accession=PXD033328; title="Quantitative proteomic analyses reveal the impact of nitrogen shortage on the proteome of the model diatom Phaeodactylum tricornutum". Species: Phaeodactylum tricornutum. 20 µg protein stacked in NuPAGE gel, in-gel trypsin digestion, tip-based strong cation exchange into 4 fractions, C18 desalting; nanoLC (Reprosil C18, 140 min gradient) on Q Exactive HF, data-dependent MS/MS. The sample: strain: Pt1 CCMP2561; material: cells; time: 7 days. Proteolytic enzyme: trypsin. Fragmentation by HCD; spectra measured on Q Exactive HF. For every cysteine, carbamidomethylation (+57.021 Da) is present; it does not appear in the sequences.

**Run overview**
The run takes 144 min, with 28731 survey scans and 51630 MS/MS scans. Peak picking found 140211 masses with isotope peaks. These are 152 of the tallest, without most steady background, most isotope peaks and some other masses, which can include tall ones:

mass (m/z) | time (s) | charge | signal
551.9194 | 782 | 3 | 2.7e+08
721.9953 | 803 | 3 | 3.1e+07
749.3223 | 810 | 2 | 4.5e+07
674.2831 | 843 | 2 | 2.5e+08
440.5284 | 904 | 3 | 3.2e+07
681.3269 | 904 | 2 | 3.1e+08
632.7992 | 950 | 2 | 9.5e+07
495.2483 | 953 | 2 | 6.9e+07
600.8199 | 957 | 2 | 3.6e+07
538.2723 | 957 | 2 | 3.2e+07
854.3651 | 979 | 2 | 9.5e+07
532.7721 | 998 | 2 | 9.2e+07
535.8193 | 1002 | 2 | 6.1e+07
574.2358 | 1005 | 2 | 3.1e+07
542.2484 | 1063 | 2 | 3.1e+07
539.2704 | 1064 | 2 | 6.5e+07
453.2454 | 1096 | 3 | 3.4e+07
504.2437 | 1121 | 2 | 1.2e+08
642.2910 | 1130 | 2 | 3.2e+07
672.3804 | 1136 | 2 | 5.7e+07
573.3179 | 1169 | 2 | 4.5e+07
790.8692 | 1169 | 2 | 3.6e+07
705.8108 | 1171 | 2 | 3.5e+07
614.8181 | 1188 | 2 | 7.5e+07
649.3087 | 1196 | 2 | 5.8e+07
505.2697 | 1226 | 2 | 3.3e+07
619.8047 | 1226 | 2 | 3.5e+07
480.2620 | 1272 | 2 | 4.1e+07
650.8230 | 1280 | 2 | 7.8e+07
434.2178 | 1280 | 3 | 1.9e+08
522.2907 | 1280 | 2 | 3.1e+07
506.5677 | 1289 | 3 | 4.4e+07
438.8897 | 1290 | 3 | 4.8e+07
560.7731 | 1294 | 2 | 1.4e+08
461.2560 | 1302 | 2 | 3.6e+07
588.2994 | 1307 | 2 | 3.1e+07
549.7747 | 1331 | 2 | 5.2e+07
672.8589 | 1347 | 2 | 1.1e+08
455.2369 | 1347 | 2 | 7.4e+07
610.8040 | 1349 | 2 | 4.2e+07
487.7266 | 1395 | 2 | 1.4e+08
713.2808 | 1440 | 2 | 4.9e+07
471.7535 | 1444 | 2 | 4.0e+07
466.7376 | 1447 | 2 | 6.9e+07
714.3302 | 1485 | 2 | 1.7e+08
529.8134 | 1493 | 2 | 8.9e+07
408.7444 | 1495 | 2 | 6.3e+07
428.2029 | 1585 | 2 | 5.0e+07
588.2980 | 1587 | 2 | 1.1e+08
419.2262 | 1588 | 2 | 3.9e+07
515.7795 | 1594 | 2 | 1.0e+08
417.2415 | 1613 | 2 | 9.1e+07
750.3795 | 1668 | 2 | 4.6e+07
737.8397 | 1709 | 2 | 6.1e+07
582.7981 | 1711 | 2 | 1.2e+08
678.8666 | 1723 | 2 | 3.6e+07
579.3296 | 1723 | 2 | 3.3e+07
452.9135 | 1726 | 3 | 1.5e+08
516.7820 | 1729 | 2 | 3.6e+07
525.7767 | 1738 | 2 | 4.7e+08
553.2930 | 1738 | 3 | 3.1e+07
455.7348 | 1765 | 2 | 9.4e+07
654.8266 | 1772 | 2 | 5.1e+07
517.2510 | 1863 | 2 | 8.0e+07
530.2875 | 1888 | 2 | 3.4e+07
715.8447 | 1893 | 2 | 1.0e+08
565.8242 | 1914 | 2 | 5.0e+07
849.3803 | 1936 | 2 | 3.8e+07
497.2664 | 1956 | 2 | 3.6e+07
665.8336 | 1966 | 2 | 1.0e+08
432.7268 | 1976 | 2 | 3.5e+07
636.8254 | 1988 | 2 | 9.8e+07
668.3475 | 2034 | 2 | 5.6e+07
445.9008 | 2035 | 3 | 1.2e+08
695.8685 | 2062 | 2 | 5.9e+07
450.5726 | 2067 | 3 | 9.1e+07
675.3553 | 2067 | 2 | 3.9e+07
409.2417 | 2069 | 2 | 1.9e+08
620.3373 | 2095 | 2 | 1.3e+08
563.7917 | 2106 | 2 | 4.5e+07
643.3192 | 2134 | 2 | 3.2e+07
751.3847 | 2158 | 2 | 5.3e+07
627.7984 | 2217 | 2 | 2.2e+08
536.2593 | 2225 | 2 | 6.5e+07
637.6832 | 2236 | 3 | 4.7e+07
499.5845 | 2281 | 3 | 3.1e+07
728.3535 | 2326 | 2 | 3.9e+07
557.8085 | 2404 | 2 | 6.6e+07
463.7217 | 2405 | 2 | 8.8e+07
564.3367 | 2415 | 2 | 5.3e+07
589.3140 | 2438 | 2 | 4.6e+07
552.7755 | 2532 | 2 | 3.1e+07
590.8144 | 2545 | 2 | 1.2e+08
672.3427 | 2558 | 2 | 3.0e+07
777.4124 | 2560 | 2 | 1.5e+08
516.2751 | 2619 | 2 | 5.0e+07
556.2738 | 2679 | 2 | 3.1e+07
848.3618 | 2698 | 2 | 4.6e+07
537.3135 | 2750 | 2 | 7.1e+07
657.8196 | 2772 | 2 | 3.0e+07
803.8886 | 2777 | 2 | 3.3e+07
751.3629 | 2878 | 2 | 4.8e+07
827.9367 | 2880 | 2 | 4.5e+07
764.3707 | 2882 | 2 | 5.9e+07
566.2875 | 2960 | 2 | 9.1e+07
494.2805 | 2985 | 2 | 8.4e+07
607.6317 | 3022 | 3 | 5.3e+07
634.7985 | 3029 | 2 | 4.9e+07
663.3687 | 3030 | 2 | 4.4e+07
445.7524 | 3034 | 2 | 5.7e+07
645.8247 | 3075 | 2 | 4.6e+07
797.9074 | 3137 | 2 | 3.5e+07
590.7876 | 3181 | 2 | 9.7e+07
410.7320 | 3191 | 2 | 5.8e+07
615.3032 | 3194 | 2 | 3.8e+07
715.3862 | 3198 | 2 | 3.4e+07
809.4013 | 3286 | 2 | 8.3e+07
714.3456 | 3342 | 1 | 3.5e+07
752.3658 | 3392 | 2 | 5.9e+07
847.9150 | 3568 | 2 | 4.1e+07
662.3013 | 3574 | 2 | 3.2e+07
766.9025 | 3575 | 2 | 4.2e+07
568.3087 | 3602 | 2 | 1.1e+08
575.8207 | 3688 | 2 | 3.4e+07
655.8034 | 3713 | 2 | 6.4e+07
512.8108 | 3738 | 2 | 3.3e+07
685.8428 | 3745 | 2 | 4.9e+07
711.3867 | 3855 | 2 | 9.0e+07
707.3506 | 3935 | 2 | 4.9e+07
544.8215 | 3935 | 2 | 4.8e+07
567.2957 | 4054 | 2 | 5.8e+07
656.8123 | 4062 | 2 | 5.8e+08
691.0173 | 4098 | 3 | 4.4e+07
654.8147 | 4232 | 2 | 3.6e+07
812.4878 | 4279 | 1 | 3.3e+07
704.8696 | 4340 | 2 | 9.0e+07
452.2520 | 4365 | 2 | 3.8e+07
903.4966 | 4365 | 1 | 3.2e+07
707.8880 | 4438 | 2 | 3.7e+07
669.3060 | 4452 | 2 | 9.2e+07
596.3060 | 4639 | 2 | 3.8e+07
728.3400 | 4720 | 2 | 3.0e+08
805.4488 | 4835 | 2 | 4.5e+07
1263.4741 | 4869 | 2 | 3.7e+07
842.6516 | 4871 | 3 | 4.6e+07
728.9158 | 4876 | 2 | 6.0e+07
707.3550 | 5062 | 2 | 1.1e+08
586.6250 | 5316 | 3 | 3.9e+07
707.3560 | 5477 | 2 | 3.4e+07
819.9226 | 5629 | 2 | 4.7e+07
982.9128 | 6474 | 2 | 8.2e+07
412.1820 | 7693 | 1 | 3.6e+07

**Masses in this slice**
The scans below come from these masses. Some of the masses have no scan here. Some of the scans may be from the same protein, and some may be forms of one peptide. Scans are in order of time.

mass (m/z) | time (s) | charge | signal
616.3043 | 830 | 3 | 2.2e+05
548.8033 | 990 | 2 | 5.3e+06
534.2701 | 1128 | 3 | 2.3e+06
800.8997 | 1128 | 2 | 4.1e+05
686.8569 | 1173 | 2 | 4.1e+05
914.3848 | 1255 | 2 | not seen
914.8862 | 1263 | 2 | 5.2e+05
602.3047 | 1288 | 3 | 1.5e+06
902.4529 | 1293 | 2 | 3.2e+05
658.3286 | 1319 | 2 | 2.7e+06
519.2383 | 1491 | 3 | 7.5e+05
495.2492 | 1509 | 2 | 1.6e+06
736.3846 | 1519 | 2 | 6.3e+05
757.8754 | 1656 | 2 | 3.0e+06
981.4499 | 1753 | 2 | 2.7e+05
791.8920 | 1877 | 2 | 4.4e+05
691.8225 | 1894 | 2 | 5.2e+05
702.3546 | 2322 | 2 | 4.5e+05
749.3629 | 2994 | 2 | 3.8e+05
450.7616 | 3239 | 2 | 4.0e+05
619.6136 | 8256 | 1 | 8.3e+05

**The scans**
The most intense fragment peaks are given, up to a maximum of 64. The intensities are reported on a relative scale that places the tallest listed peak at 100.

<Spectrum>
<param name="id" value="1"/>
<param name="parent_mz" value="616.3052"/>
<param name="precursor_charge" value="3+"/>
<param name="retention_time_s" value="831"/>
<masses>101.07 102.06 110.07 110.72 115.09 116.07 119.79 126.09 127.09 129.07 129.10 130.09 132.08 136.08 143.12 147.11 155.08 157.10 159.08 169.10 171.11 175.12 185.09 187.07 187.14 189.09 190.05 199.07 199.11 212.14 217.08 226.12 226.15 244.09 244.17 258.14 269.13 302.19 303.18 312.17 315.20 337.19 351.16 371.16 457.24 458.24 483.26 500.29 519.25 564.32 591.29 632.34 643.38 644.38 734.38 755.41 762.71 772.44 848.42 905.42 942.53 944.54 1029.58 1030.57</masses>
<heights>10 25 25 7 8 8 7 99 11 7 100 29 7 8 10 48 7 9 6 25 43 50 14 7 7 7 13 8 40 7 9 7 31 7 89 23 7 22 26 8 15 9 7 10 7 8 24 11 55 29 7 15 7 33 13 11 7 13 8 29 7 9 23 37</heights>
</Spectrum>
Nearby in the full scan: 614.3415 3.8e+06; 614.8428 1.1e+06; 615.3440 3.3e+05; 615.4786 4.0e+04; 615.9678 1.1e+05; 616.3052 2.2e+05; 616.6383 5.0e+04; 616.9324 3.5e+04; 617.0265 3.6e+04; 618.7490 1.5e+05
Likeliest peptide: KKQDPASDAGDTISEQR at M+1 (confidence 99%)
Protein: Uncharacterized protein (PHATRDRAFT_44279, B7FTK2)
Annotated peaks: 175.12 -> y1, 303.18 -> y2, 519.25 -> y4, 632.34 -> y5, 848.42 -> y7, 905.42 -> y8, 129.10 -> b2 2+, 500.29 -> b4, 755.41 -> b7, 483.26 -> b4-NH3, 244.09 -> internal DAG, 371.16 -> internal DPAS, 101.07 -> Imm-Q, 102.06 -> Imm-E

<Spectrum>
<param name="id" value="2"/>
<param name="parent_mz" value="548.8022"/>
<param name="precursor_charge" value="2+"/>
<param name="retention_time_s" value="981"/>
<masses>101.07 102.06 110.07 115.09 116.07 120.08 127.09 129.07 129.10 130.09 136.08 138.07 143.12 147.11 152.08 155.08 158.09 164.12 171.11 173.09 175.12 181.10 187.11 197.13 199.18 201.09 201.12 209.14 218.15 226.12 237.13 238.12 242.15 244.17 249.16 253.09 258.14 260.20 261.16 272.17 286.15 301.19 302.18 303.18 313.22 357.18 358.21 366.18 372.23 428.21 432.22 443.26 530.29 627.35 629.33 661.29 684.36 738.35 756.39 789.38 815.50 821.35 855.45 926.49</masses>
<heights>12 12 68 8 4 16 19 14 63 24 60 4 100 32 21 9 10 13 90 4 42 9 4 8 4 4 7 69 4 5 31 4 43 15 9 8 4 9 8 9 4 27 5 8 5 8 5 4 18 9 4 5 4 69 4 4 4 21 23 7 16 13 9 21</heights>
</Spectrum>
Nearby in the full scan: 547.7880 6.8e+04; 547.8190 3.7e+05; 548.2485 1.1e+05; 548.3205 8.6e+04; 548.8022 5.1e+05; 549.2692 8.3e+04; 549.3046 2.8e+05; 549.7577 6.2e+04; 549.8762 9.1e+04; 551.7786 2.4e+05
Likeliest peptide: AVAVEPSAAGPK (confidence 99%)
Protein: Uncharacterized protein (PHATRDRAFT_46323, B7G0U2)
Annotated peaks: 147.11 -> y1, 244.17 -> y2, 301.19 -> y3, 372.23 -> y4, 443.26 -> y5, 530.29 -> y6, 627.35 -> y7, 756.39 -> y8, 855.45 -> y9, 926.49 -> y10, 171.11 -> b2, 242.15 -> b3, 129.10 -> y1-H2O, 130.09 -> y1-NH3, 143.12 -> a2, 101.07 -> internal AG-CO, 127.09 -> internal GP-CO, 129.07 -> internal AG, 155.08 -> internal GP, 226.12 -> internal AGP, 102.06 -> Imm-E

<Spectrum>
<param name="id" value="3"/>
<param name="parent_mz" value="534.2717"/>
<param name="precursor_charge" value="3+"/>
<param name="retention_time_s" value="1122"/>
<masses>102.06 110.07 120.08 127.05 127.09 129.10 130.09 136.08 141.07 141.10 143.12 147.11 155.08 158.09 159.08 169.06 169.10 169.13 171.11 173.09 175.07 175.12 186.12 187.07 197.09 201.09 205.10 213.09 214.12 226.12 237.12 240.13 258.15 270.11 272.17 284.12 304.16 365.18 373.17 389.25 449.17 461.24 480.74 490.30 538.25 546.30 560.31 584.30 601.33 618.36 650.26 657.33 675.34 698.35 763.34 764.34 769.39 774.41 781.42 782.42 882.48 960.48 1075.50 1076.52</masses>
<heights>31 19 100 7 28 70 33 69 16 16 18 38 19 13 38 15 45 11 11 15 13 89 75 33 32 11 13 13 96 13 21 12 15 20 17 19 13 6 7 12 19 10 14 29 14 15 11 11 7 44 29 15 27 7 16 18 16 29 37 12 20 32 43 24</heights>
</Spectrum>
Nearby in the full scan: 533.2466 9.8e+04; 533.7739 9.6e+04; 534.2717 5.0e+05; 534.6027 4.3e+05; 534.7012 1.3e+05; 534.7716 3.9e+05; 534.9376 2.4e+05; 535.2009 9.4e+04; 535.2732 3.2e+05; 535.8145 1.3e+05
Likeliest peptide: VNVNVDGEVENKER (confidence 99%)
Protein: Uncharacterized protein (PHATRDRAFT_46323, B7G0U2)
Annotated peaks: 175.12 -> y1, 304.16 -> y2, 546.30 -> y4, 675.34 -> y5, 774.41 -> y6, 960.48 -> y8, 480.74 -> y8 2+, 1075.50 -> y9, 538.25 -> y9 2+, 214.12 -> b2, 158.09 -> y1-NH3, 657.33 -> y5-H2O, 197.09 -> b2-NH3, 186.12 -> a2, 102.06 -> Imm-E

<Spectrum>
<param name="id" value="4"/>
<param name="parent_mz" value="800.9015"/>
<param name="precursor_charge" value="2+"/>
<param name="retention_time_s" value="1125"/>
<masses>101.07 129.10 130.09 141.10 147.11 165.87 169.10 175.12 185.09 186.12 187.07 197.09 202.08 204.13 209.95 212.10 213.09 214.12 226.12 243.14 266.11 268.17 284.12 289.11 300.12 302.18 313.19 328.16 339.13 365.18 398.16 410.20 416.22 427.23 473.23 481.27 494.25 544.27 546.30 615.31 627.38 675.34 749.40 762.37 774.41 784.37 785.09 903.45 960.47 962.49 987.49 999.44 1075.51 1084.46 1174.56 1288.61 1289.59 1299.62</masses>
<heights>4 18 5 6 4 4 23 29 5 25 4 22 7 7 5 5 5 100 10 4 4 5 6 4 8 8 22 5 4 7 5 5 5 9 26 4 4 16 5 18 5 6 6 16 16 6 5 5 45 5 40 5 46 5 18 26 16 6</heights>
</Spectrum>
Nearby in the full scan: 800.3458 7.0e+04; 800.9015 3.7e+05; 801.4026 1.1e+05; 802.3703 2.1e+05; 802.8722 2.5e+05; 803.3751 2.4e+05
Same neutral mass as scan 3, at another charge and at about the same time. The peaks in common include that scan's b2, y1, y4, y5, y6, y8 and y9.
Likeliest peptide: VNVNVDGEVENKER (confidence 99%)
Protein: Uncharacterized protein (PHATRDRAFT_46323, B7G0U2)
Annotated peaks: 175.12 -> y1, 546.30 -> y4, 675.34 -> y5, 774.41 -> y6, 903.45 -> y7, 960.47 -> y8, 1075.51 -> y9, 1174.56 -> y10, 1288.61 -> y11, 214.12 -> b2, 313.19 -> b3, 427.23 -> b4, 197.09 -> b2-NH3, 410.20 -> b4-NH3, 186.12 -> a2, 187.07 -> internal GE, 243.14 -> internal NK, 328.16 -> internal NVN

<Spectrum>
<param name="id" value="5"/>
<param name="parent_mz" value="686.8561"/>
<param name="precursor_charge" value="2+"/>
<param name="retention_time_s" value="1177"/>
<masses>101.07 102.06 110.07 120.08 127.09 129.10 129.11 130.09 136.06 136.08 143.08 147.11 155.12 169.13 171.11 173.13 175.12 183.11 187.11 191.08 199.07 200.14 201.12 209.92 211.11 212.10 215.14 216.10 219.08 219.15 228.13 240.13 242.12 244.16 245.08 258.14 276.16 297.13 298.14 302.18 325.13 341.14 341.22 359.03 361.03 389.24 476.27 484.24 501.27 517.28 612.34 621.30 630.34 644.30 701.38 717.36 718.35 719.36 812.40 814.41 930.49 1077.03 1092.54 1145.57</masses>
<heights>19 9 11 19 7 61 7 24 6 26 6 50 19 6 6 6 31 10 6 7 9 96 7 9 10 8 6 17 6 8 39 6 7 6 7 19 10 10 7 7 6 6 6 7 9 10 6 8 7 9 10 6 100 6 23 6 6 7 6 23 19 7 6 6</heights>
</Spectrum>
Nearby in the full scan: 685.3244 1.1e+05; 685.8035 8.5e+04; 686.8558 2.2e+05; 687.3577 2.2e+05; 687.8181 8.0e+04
Likeliest peptide: NLSQTQAPGSLEK (confidence 99%)
Protein: Eukaryotic translation initiation factor 3 subunit A (PHATRDRAFT_46320, B7G0T8)
Annotated peaks: 147.11 -> y1, 276.16 -> y2, 389.24 -> y3, 476.27 -> y4, 630.34 -> y6, 701.38 -> y7, 930.49 -> y9, 1145.57 -> y11, 228.13 -> b2, 129.10 -> y1-H2O, 130.09 -> y1-NH3, 258.14 -> y2-H2O, 612.34 -> y6-H2O, 812.40 -> y8-NH3, 211.11 -> b2-NH3, 298.14 -> b3-NH3, 200.14 -> a2, 173.13 -> internal LS-CO, 183.11 -> internal LS-H2O, 201.12 -> internal LS, 216.10 -> internal SQ, 242.12 -> internal PGS, 484.24 -> internal PGSLE, 101.07 -> Imm-Q, 102.06 -> Imm-E

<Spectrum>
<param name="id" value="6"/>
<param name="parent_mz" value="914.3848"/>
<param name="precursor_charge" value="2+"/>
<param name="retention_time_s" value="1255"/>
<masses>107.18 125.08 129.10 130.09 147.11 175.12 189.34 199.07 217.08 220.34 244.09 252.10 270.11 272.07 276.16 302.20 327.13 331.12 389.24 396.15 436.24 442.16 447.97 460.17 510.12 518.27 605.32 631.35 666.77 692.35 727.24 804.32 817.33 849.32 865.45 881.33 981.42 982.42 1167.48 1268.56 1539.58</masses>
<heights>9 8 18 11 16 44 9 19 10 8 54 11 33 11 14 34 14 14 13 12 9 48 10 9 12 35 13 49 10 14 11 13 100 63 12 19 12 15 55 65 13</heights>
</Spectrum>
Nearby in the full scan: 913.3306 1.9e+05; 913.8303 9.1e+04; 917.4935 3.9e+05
Likeliest peptide: ESAGDVTGEECSSELEK at M+1 (confidence 99%)
Protein: Uncharacterized protein (PHATRDRAFT_46323, B7G0U2)
Annotated peaks: 147.11 -> y1, 276.16 -> y2, 389.24 -> y3, 605.32 -> y5, 692.35 -> y6, 981.42 -> y8, 1167.48 -> y10, 217.08 -> b2, 460.17 -> b5, 129.10 -> y1-H2O, 130.09 -> y1-NH3, 199.07 -> b2-H2O, 270.11 -> b3-H2O, 327.13 -> b4-H2O, 442.16 -> b5-H2O, 244.09 -> internal AGD, 331.12 -> internal SAGD

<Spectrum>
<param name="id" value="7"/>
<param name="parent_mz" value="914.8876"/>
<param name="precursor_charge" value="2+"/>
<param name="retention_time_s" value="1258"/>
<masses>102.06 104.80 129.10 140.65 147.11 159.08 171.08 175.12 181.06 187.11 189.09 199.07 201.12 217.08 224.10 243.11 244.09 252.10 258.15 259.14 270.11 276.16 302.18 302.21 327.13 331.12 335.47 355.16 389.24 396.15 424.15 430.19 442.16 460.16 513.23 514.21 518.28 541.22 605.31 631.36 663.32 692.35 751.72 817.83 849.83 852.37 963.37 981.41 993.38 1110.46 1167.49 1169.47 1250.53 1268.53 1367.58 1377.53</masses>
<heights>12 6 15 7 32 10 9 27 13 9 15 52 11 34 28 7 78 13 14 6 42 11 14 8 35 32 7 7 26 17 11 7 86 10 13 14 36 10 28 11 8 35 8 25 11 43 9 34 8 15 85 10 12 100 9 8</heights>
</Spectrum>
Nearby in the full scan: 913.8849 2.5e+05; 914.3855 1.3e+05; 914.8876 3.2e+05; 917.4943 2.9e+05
Likeliest peptide: ESAGDVTGEECSSELEK at M+2 (confidence 99%)
Protein: Uncharacterized protein (PHATRDRAFT_46323, B7G0U2)
Annotated peaks: 147.11 -> y1, 276.16 -> y2, 389.24 -> y3, 518.28 -> y4, 605.31 -> y5, 692.35 -> y6, 852.37 -> y7, 981.41 -> y8, 1110.46 -> y9, 1167.49 -> y10, 1268.53 -> y11, 1367.58 -> y12, 217.08 -> b2, 460.16 -> b5, 129.10 -> y1-H2O, 258.15 -> y2-H2O, 1250.53 -> y11-H2O, 199.07 -> b2-H2O, 270.11 -> b3-H2O, 327.13 -> b4-H2O, 442.16 -> b5-H2O, 541.22 -> b6-H2O, 102.06 -> a1, 189.09 -> a2, 159.08 -> internal SA, 201.12 -> internal VT, 244.09 -> internal AGD, 331.12 -> internal SAGD

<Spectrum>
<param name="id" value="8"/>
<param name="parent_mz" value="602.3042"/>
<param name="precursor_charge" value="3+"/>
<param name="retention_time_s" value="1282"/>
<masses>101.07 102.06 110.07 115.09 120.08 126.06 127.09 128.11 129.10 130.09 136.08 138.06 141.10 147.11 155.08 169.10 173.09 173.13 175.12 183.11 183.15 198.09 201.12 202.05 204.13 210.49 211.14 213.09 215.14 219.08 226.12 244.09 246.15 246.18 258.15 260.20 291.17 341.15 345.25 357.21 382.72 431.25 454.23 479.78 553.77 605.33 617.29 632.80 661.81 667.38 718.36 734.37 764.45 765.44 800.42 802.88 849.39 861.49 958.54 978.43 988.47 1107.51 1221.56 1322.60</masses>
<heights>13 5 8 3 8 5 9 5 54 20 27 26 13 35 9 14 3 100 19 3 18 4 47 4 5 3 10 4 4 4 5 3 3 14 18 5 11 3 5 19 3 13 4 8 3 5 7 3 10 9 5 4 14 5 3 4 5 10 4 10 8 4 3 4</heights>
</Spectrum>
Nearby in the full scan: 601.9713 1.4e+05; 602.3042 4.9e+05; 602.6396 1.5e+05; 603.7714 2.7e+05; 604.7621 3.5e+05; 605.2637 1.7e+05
Likeliest peptide: TVAPLTDKEDEGSNSLK at M+1 (confidence 99%)
Protein: Uncharacterized protein (PHATRDRAFT_46323, B7G0U2)
Annotated peaks: 147.11 -> y1, 260.20 -> y2, 605.33 -> y6, 734.37 -> y7, 849.39 -> y8, 978.43 -> y9, 553.77 -> y10 2+, 1221.56 -> y11, 1322.60 -> y12, 661.81 -> y12 2+, 718.36 -> y13 2+, 201.12 -> b2, 129.10 -> y1-H2O, 130.09 -> y1-NH3, 183.11 -> b2-H2O, 173.13 -> a2, 102.06 -> Imm-E

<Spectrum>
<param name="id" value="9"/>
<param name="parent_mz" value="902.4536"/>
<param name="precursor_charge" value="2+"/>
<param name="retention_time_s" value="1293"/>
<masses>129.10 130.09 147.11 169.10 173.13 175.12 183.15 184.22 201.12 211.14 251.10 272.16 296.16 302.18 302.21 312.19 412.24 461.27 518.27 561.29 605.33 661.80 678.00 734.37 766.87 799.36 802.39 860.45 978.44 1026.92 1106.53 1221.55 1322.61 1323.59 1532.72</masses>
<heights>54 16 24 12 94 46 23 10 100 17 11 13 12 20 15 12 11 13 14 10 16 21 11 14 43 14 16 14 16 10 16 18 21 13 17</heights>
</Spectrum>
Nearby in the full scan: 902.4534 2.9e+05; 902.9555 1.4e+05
Likeliest peptide: TVAPLTDKEDEGSNSLK (confidence 99%)
Protein: Uncharacterized protein (PHATRDRAFT_46323, B7G0U2)
Annotated peaks: 147.11 -> y1, 461.27 -> y4, 605.33 -> y6, 734.37 -> y7, 978.44 -> y9, 1106.53 -> y10, 1221.55 -> y11, 1322.61 -> y12, 661.80 -> y12 2+, 1532.72 -> y14, 766.87 -> y14 2+, 802.39 -> y15 2+, 201.12 -> b2, 272.16 -> b3, 129.10 -> y1-H2O, 130.09 -> y1-NH3, 173.13 -> a2, 169.10 -> internal AP, 183.15 -> internal PL-CO, 211.14 -> internal PL, 312.19 -> internal PLT

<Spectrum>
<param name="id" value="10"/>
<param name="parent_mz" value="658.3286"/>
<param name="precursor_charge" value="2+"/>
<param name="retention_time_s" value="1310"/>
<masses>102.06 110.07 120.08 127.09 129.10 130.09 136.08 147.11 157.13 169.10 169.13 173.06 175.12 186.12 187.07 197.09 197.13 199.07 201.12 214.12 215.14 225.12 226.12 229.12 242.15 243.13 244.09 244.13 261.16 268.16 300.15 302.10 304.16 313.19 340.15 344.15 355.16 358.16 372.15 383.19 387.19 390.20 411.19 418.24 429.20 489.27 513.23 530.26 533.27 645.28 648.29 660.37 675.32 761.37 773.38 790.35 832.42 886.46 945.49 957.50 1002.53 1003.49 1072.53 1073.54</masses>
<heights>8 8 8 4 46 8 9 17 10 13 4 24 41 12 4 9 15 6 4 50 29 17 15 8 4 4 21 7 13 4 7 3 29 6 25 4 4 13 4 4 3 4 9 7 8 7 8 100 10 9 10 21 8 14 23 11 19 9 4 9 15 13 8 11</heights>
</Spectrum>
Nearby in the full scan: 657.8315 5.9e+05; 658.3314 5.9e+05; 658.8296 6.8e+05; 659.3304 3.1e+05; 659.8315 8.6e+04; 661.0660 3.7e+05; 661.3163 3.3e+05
Relative to scan 4, the neutral mass is about 285.15 Da lighter. The peaks in common include that scan's b2 and b3. Shifted by that mass: that scan's y4 to 261.16 (y2 here), y5 to 390.20 (y3 here), y6 to 489.27 (y4 here), y8 to 675.32 (y6 here), y9 to 790.35 (y7 here).
Likeliest peptide: VNVNVDGEVENK (confidence 99%)
Protein: Uncharacterized protein (PHATRDRAFT_46323, B7G0U2)
Annotated peaks: 147.11 -> y1, 261.16 -> y2, 390.20 -> y3, 489.27 -> y4, 675.32 -> y6, 790.35 -> y7, 214.12 -> b2, 313.19 -> b3, 129.10 -> y1-H2O, 130.09 -> y1-NH3, 244.13 -> y2-NH3, 197.09 -> b2-NH3, 186.12 -> a2, 102.06 -> Imm-E
Further peaks fit a co-eluting peptide: ELDAIKDPEER/2 at m/z 657.83, with 175.12 -> y1, 243.13 -> b2, 304.16 -> y2, 358.16 -> b3, 429.20 -> b4, 530.26 -> y4, 645.28 -> y5, 773.38 -> y6, 886.46 -> y7, 957.50 -> y8, 1072.53 -> y9

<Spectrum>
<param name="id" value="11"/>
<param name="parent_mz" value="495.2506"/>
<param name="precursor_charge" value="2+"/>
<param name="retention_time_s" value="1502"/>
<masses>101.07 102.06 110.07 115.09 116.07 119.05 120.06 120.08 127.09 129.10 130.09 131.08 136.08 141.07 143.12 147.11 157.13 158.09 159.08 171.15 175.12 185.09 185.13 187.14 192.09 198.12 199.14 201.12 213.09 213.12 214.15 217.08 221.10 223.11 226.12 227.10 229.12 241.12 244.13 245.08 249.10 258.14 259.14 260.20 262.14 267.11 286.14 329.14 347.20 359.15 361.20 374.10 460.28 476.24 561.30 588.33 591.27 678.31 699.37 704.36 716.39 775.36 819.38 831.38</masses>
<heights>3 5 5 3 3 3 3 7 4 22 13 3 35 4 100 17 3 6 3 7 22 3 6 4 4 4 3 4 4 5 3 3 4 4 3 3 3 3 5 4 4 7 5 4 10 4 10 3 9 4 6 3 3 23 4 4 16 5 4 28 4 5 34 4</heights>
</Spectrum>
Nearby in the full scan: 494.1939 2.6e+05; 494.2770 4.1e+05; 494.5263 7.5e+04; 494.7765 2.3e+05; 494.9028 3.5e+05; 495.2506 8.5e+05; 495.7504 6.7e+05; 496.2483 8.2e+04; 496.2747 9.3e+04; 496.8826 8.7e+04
Likeliest peptide: no confident match

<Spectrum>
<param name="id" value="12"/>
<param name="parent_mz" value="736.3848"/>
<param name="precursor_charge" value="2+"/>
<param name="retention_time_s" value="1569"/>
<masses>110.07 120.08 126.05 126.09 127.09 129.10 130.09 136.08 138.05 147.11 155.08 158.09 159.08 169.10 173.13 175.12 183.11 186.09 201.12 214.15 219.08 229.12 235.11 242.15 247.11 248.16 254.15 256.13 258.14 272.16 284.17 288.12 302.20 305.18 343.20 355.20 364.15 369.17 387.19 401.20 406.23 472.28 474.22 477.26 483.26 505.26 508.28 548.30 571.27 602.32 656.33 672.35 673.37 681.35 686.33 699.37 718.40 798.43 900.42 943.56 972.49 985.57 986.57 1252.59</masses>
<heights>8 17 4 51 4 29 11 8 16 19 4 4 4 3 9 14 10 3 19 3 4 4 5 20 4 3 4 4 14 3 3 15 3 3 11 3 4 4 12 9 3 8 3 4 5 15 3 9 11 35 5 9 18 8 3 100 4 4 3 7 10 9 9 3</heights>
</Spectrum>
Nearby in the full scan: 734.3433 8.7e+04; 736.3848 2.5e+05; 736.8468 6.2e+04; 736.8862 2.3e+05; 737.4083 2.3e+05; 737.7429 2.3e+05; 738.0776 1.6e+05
Likeliest peptide: VTADLSSVPPPSSSK (confidence 99%)
Protein: Uncharacterized protein (PHATRDRAFT_46323, B7G0U2)
Annotated peaks: 147.11 -> y1, 505.26 -> y5, 602.32 -> y6, 699.37 -> y7, 798.43 -> y8, 972.49 -> y10, 201.12 -> b2, 272.16 -> b3, 387.19 -> b4, 129.10 -> y1-H2O, 130.09 -> y1-NH3, 681.35 -> y7-H2O, 183.11 -> b2-H2O, 254.15 -> b3-H2O, 369.17 -> b4-H2O, 656.33 -> b7-H2O, 173.13 -> a2, 229.12 -> internal DL, 288.12 -> internal TAD, 401.20 -> internal TADL

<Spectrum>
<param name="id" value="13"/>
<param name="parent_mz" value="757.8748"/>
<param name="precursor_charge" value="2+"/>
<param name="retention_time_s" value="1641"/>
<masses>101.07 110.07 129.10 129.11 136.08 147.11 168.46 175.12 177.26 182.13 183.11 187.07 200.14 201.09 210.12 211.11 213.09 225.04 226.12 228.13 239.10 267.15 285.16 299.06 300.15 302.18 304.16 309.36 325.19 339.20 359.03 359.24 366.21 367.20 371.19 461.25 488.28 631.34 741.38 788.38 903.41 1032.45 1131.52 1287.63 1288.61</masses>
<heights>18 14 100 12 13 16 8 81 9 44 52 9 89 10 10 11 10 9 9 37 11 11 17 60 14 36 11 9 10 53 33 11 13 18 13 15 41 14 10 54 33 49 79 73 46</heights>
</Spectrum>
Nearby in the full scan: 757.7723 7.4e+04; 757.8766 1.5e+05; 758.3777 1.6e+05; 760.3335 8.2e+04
Likeliest peptide: QVGVVEDQGDEIAR (confidence 99%)
Protein: Uncharacterized protein (PHATRDRAFT_46323, B7G0U2)
Annotated peaks: 175.12 -> y1, 359.24 -> y3, 488.28 -> y4, 788.38 -> y7, 903.41 -> y8, 1032.45 -> y9, 1131.52 -> y10, 1287.63 -> y12, 228.13 -> b2, 285.16 -> b3, 210.12 -> b2-H2O, 211.11 -> b2-NH3, 267.15 -> b3-H2O, 366.21 -> b4-H2O, 367.20 -> b4-NH3, 101.07 -> a1, 200.14 -> a2, 129.11 -> Imm-R

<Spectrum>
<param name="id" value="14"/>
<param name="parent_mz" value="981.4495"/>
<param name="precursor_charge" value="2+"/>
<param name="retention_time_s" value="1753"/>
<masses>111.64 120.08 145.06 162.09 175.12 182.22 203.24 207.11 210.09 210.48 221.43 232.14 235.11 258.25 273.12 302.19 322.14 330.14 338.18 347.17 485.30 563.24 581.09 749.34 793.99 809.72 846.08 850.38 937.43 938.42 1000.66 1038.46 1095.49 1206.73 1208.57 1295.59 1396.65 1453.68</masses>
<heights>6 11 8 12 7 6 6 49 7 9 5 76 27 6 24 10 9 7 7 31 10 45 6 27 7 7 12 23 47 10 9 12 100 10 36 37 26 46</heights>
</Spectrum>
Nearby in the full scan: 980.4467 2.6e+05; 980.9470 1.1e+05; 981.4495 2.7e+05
Likeliest peptide: not identified
Seems to contain ions of: SFSGQGTSLGTSTSVSEDGR/2 at m/z 980.45, with 175.12 -> y1, 232.14 -> y2, 235.11 -> b2, 322.14 -> b3, 347.17 -> y3, 563.24 -> y5, 749.34 -> y7, 937.43 -> y9, 1095.49 -> y11, 1208.57 -> y12, 1396.65 -> y14, 1453.68 -> y15

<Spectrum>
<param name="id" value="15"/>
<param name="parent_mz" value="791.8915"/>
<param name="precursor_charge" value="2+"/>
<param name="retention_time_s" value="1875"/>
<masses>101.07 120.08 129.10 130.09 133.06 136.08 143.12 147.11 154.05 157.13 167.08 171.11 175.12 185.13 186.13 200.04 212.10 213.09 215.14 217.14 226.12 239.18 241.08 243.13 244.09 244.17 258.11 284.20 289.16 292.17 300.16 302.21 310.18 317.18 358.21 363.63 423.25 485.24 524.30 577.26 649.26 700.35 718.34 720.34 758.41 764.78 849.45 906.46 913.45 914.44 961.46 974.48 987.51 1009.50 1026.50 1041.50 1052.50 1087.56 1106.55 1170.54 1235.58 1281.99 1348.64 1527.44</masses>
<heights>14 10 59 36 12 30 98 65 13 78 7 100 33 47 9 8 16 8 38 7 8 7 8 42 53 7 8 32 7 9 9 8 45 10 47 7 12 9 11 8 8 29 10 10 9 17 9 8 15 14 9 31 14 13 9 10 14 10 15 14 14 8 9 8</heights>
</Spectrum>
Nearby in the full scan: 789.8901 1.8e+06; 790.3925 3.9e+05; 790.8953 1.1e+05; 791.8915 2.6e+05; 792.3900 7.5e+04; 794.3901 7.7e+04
Likeliest peptide: AVLEEQNM(+15.99)QTLYK (confidence 99%)
Protein: Uncharacterized protein (PHATRDRAFT_44279, B7FTK2)
Annotated peaks: 147.11 -> y1, 310.18 -> y2, 423.25 -> y3, 524.30 -> y4, 913.45 -> y7, 1041.50 -> y8, 1170.54 -> y9, 171.11 -> b2, 284.20 -> b3, 129.10 -> y1-H2O, 130.09 -> y1-NH3, 849.45 -> y7-CH4SO, 1106.55 -> y9-CH4SO, 577.26 -> y9-NH3 2+, 1235.58 -> y10-CH4SO, 143.12 -> a2, 101.07 -> Imm-Q, 136.08 -> Imm-Y

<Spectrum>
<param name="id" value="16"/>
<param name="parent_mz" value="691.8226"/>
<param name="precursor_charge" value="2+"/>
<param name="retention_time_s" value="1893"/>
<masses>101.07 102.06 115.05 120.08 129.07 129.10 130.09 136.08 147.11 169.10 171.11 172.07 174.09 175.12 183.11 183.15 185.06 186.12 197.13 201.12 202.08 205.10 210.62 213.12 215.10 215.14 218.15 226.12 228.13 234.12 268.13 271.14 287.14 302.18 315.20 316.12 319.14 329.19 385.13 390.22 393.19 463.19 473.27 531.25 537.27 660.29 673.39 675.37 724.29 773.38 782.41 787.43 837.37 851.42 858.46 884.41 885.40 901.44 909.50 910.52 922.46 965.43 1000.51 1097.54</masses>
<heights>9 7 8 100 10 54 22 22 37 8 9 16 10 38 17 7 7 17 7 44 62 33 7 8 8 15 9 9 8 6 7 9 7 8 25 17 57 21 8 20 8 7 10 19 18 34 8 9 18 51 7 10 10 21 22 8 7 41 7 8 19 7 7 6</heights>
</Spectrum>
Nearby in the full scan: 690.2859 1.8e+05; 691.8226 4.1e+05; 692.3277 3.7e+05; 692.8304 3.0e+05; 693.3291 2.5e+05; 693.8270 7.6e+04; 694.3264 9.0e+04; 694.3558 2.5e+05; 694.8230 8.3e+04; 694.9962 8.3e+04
Likeliest peptide: FGNVQLESDAM(+15.99)R (confidence 99%)
Protein: Eukaryotic translation initiation factor 3 subunit A (PHATRDRAFT_46320, B7G0T8)
Annotated peaks: 175.12 -> y1, 393.19 -> y3, 724.29 -> y6, 837.37 -> y7, 965.43 -> y8, 205.10 -> b2, 319.14 -> b3, 329.19 -> y3-CH4SO, 531.25 -> y5-CH4SO, 660.29 -> y6-CH4SO, 773.38 -> y7-CH4SO, 901.44 -> y8-CH4SO, 1000.51 -> y9-CH4SO, 271.14 -> internal GNV, 101.07 -> Imm-Q, 102.06 -> Imm-E, 120.08 -> Imm-F

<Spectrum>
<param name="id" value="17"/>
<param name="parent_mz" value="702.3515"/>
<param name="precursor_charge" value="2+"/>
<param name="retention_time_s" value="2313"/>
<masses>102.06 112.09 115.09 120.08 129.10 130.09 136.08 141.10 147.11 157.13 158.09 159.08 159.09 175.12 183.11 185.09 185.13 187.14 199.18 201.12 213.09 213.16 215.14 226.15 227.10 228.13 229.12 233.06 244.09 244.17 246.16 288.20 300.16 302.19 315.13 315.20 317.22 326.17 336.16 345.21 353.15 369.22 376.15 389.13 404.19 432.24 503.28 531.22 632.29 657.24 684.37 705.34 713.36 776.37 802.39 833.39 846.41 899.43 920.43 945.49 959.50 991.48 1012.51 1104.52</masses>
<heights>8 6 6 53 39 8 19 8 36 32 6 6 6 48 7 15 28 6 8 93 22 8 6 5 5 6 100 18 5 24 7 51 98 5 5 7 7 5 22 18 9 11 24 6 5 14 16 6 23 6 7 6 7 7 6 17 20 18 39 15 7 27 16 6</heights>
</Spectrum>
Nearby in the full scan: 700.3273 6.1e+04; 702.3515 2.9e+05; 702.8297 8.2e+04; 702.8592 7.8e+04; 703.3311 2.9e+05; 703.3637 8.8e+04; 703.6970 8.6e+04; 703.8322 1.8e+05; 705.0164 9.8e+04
Likeliest peptide: DLALASGASDADAVK (confidence 99%)
Protein: Uncharacterized protein (PHATRDRAFT_44279, B7FTK2)
Annotated peaks: 147.11 -> y1, 317.22 -> y3, 432.24 -> y4, 503.28 -> y5, 705.34 -> y7, 776.37 -> y8, 833.39 -> y9, 920.43 -> y10, 991.48 -> y11, 229.12 -> b2, 300.16 -> b3, 129.10 -> y1-H2O, 130.09 -> y1-NH3, 201.12 -> a2, 389.13 -> internal SDAD

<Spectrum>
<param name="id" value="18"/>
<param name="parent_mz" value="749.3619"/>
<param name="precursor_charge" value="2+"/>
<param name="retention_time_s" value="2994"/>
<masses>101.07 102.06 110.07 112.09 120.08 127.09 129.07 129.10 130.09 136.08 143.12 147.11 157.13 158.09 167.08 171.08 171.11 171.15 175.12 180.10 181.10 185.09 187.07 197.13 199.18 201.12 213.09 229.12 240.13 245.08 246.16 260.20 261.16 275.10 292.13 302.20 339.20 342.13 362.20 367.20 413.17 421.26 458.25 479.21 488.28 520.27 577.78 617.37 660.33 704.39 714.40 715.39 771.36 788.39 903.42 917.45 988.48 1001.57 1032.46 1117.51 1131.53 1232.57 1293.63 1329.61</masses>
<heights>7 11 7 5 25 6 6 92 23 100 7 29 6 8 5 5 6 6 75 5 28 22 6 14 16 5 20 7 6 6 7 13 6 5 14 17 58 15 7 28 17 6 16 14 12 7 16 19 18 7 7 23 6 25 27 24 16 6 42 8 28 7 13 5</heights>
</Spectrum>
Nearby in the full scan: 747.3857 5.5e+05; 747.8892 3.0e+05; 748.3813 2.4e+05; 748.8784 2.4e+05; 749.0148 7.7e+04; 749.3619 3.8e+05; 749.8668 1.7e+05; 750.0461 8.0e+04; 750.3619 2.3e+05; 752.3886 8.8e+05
Compared with scan 13, the neutral mass is about 17.03 Da lighter. Recurring here: that scan's y1, y4, y7, y8, y9 and y10.
Likeliest peptide: (-17.03)-QVGVVEDQGDEIAR (confidence 99%)
Protein: Uncharacterized protein (PHATRDRAFT_46323, B7G0U2)
Annotated peaks: 175.12 -> y1, 246.16 -> y2, 488.28 -> y4, 660.33 -> y6, 788.39 -> y7, 903.42 -> y8, 1032.46 -> y9, 1131.53 -> y10, 367.20 -> b4, 158.09 -> y1-NH3, 771.36 -> y7-NH3, 240.13 -> a3, 339.20 -> a4, 101.07 -> Imm-Q, 102.06 -> Imm-E, 112.09 -> Imm-R-NH3
Further peaks fit a co-eluting peptide: AVPDEASDGSIPWR/2 at m/z 750.36, with 171.11 -> b2, 458.25 -> y3, 715.39 -> y6, 917.45 -> y8, 988.48 -> y9, 1329.61 -> y12

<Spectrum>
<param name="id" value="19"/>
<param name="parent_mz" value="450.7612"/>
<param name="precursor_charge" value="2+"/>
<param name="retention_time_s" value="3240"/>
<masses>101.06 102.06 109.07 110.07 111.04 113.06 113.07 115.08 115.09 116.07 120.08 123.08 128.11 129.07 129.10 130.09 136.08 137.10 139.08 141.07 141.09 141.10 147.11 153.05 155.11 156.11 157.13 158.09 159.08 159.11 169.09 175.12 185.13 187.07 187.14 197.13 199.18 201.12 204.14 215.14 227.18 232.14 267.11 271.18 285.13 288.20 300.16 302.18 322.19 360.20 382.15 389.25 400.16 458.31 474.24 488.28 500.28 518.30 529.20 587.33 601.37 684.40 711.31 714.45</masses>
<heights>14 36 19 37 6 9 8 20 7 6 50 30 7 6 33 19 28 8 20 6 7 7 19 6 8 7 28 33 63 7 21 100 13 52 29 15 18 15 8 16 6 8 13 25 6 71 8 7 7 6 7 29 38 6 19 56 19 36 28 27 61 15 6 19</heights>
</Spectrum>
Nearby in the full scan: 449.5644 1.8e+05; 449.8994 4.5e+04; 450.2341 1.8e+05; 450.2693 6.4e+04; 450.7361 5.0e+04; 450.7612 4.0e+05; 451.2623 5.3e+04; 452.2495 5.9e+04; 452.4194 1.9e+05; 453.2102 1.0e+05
Likeliest peptide: DALLAEIR (confidence 95%)
Protein: Eukaryotic translation initiation factor 3 subunit A (PHATRDRAFT_46320, B7G0T8)
Annotated peaks: 175.12 -> y1, 288.20 -> y2, 488.28 -> y4, 601.37 -> y5, 714.45 -> y6, 187.07 -> b2, 300.16 -> b3, 158.09 -> y1-NH3, 271.18 -> y2-NH3, 159.08 -> a2, 102.06 -> Imm-E

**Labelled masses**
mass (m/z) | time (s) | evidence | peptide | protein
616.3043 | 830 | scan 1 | KKQDPASDAGDTISEQR at M+1 | Uncharacterized protein (B7FTK2)
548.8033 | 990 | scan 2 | AVAVEPSAAGPK | Uncharacterized protein (B7G0U2)
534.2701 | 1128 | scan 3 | VNVNVDGEVENKER | Uncharacterized protein (B7G0U2)
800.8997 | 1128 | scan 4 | VNVNVDGEVENKER | Uncharacterized protein (B7G0U2)
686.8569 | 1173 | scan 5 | NLSQTQAPGSLEK | Eukaryotic translation initiation factor 3 subunit A (B7G0T8)
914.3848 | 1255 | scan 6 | ESAGDVTGEECSSELEK at M+1 | Uncharacterized protein (B7G0U2)
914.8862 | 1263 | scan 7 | ESAGDVTGEECSSELEK at M+2 | Uncharacterized protein (B7G0U2)
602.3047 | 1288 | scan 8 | TVAPLTDKEDEGSNSLK at M+1 | Uncharacterized protein (B7G0U2)
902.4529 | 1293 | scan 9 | TVAPLTDKEDEGSNSLK | Uncharacterized protein (B7G0U2)
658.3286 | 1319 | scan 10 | VNVNVDGEVENK | Uncharacterized protein (B7G0U2)
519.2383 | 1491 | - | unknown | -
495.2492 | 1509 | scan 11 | unknown | -
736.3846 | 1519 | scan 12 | VTADLSSVPPPSSSK | Uncharacterized protein (B7G0U2)
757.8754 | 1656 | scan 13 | QVGVVEDQGDEIAR | Uncharacterized protein (B7G0U2)
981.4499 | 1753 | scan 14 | unknown | -
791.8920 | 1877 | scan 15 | AVLEEQNM(+15.99)QTLYK | Uncharacterized protein (B7FTK2)
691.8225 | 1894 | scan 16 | FGNVQLESDAM(+15.99)R | Eukaryotic translation initiation factor 3 subunit A (B7G0T8)
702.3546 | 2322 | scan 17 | DLALASGASDADAVK | Uncharacterized protein (B7FTK2)
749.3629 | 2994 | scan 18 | (-17.03)-QVGVVEDQGDEIAR | Uncharacterized protein (B7G0U2)
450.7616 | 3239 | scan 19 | DALLAEIR | Eukaryotic translation initiation factor 3 subunit A (B7G0T8)
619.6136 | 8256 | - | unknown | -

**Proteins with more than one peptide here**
- Scans 1, 15 and 17: 3 peptides of Uncharacterized protein (PHATRDRAFT_44279, B7FTK2). These scans cover residues 446-462, 498-510 and 530-544 of its 673 residues.
- Scans 2, 3, 4, 6, 7, 8, 9, 10, 12, 13 and 18: 7 peptides of Uncharacterized protein (PHATRDRAFT_46323, B7G0U2). These scans cover residues 44-60, 70-96 and 214-258 of its 333 residues.
- Scans 5, 16 and 19: 3 peptides of Eukaryotic translation initiation factor 3 subunit A (PHATRDRAFT_46320, B7G0T8). These scans cover residues 78-90, 407-414 and 544-555 of its 1022 residues.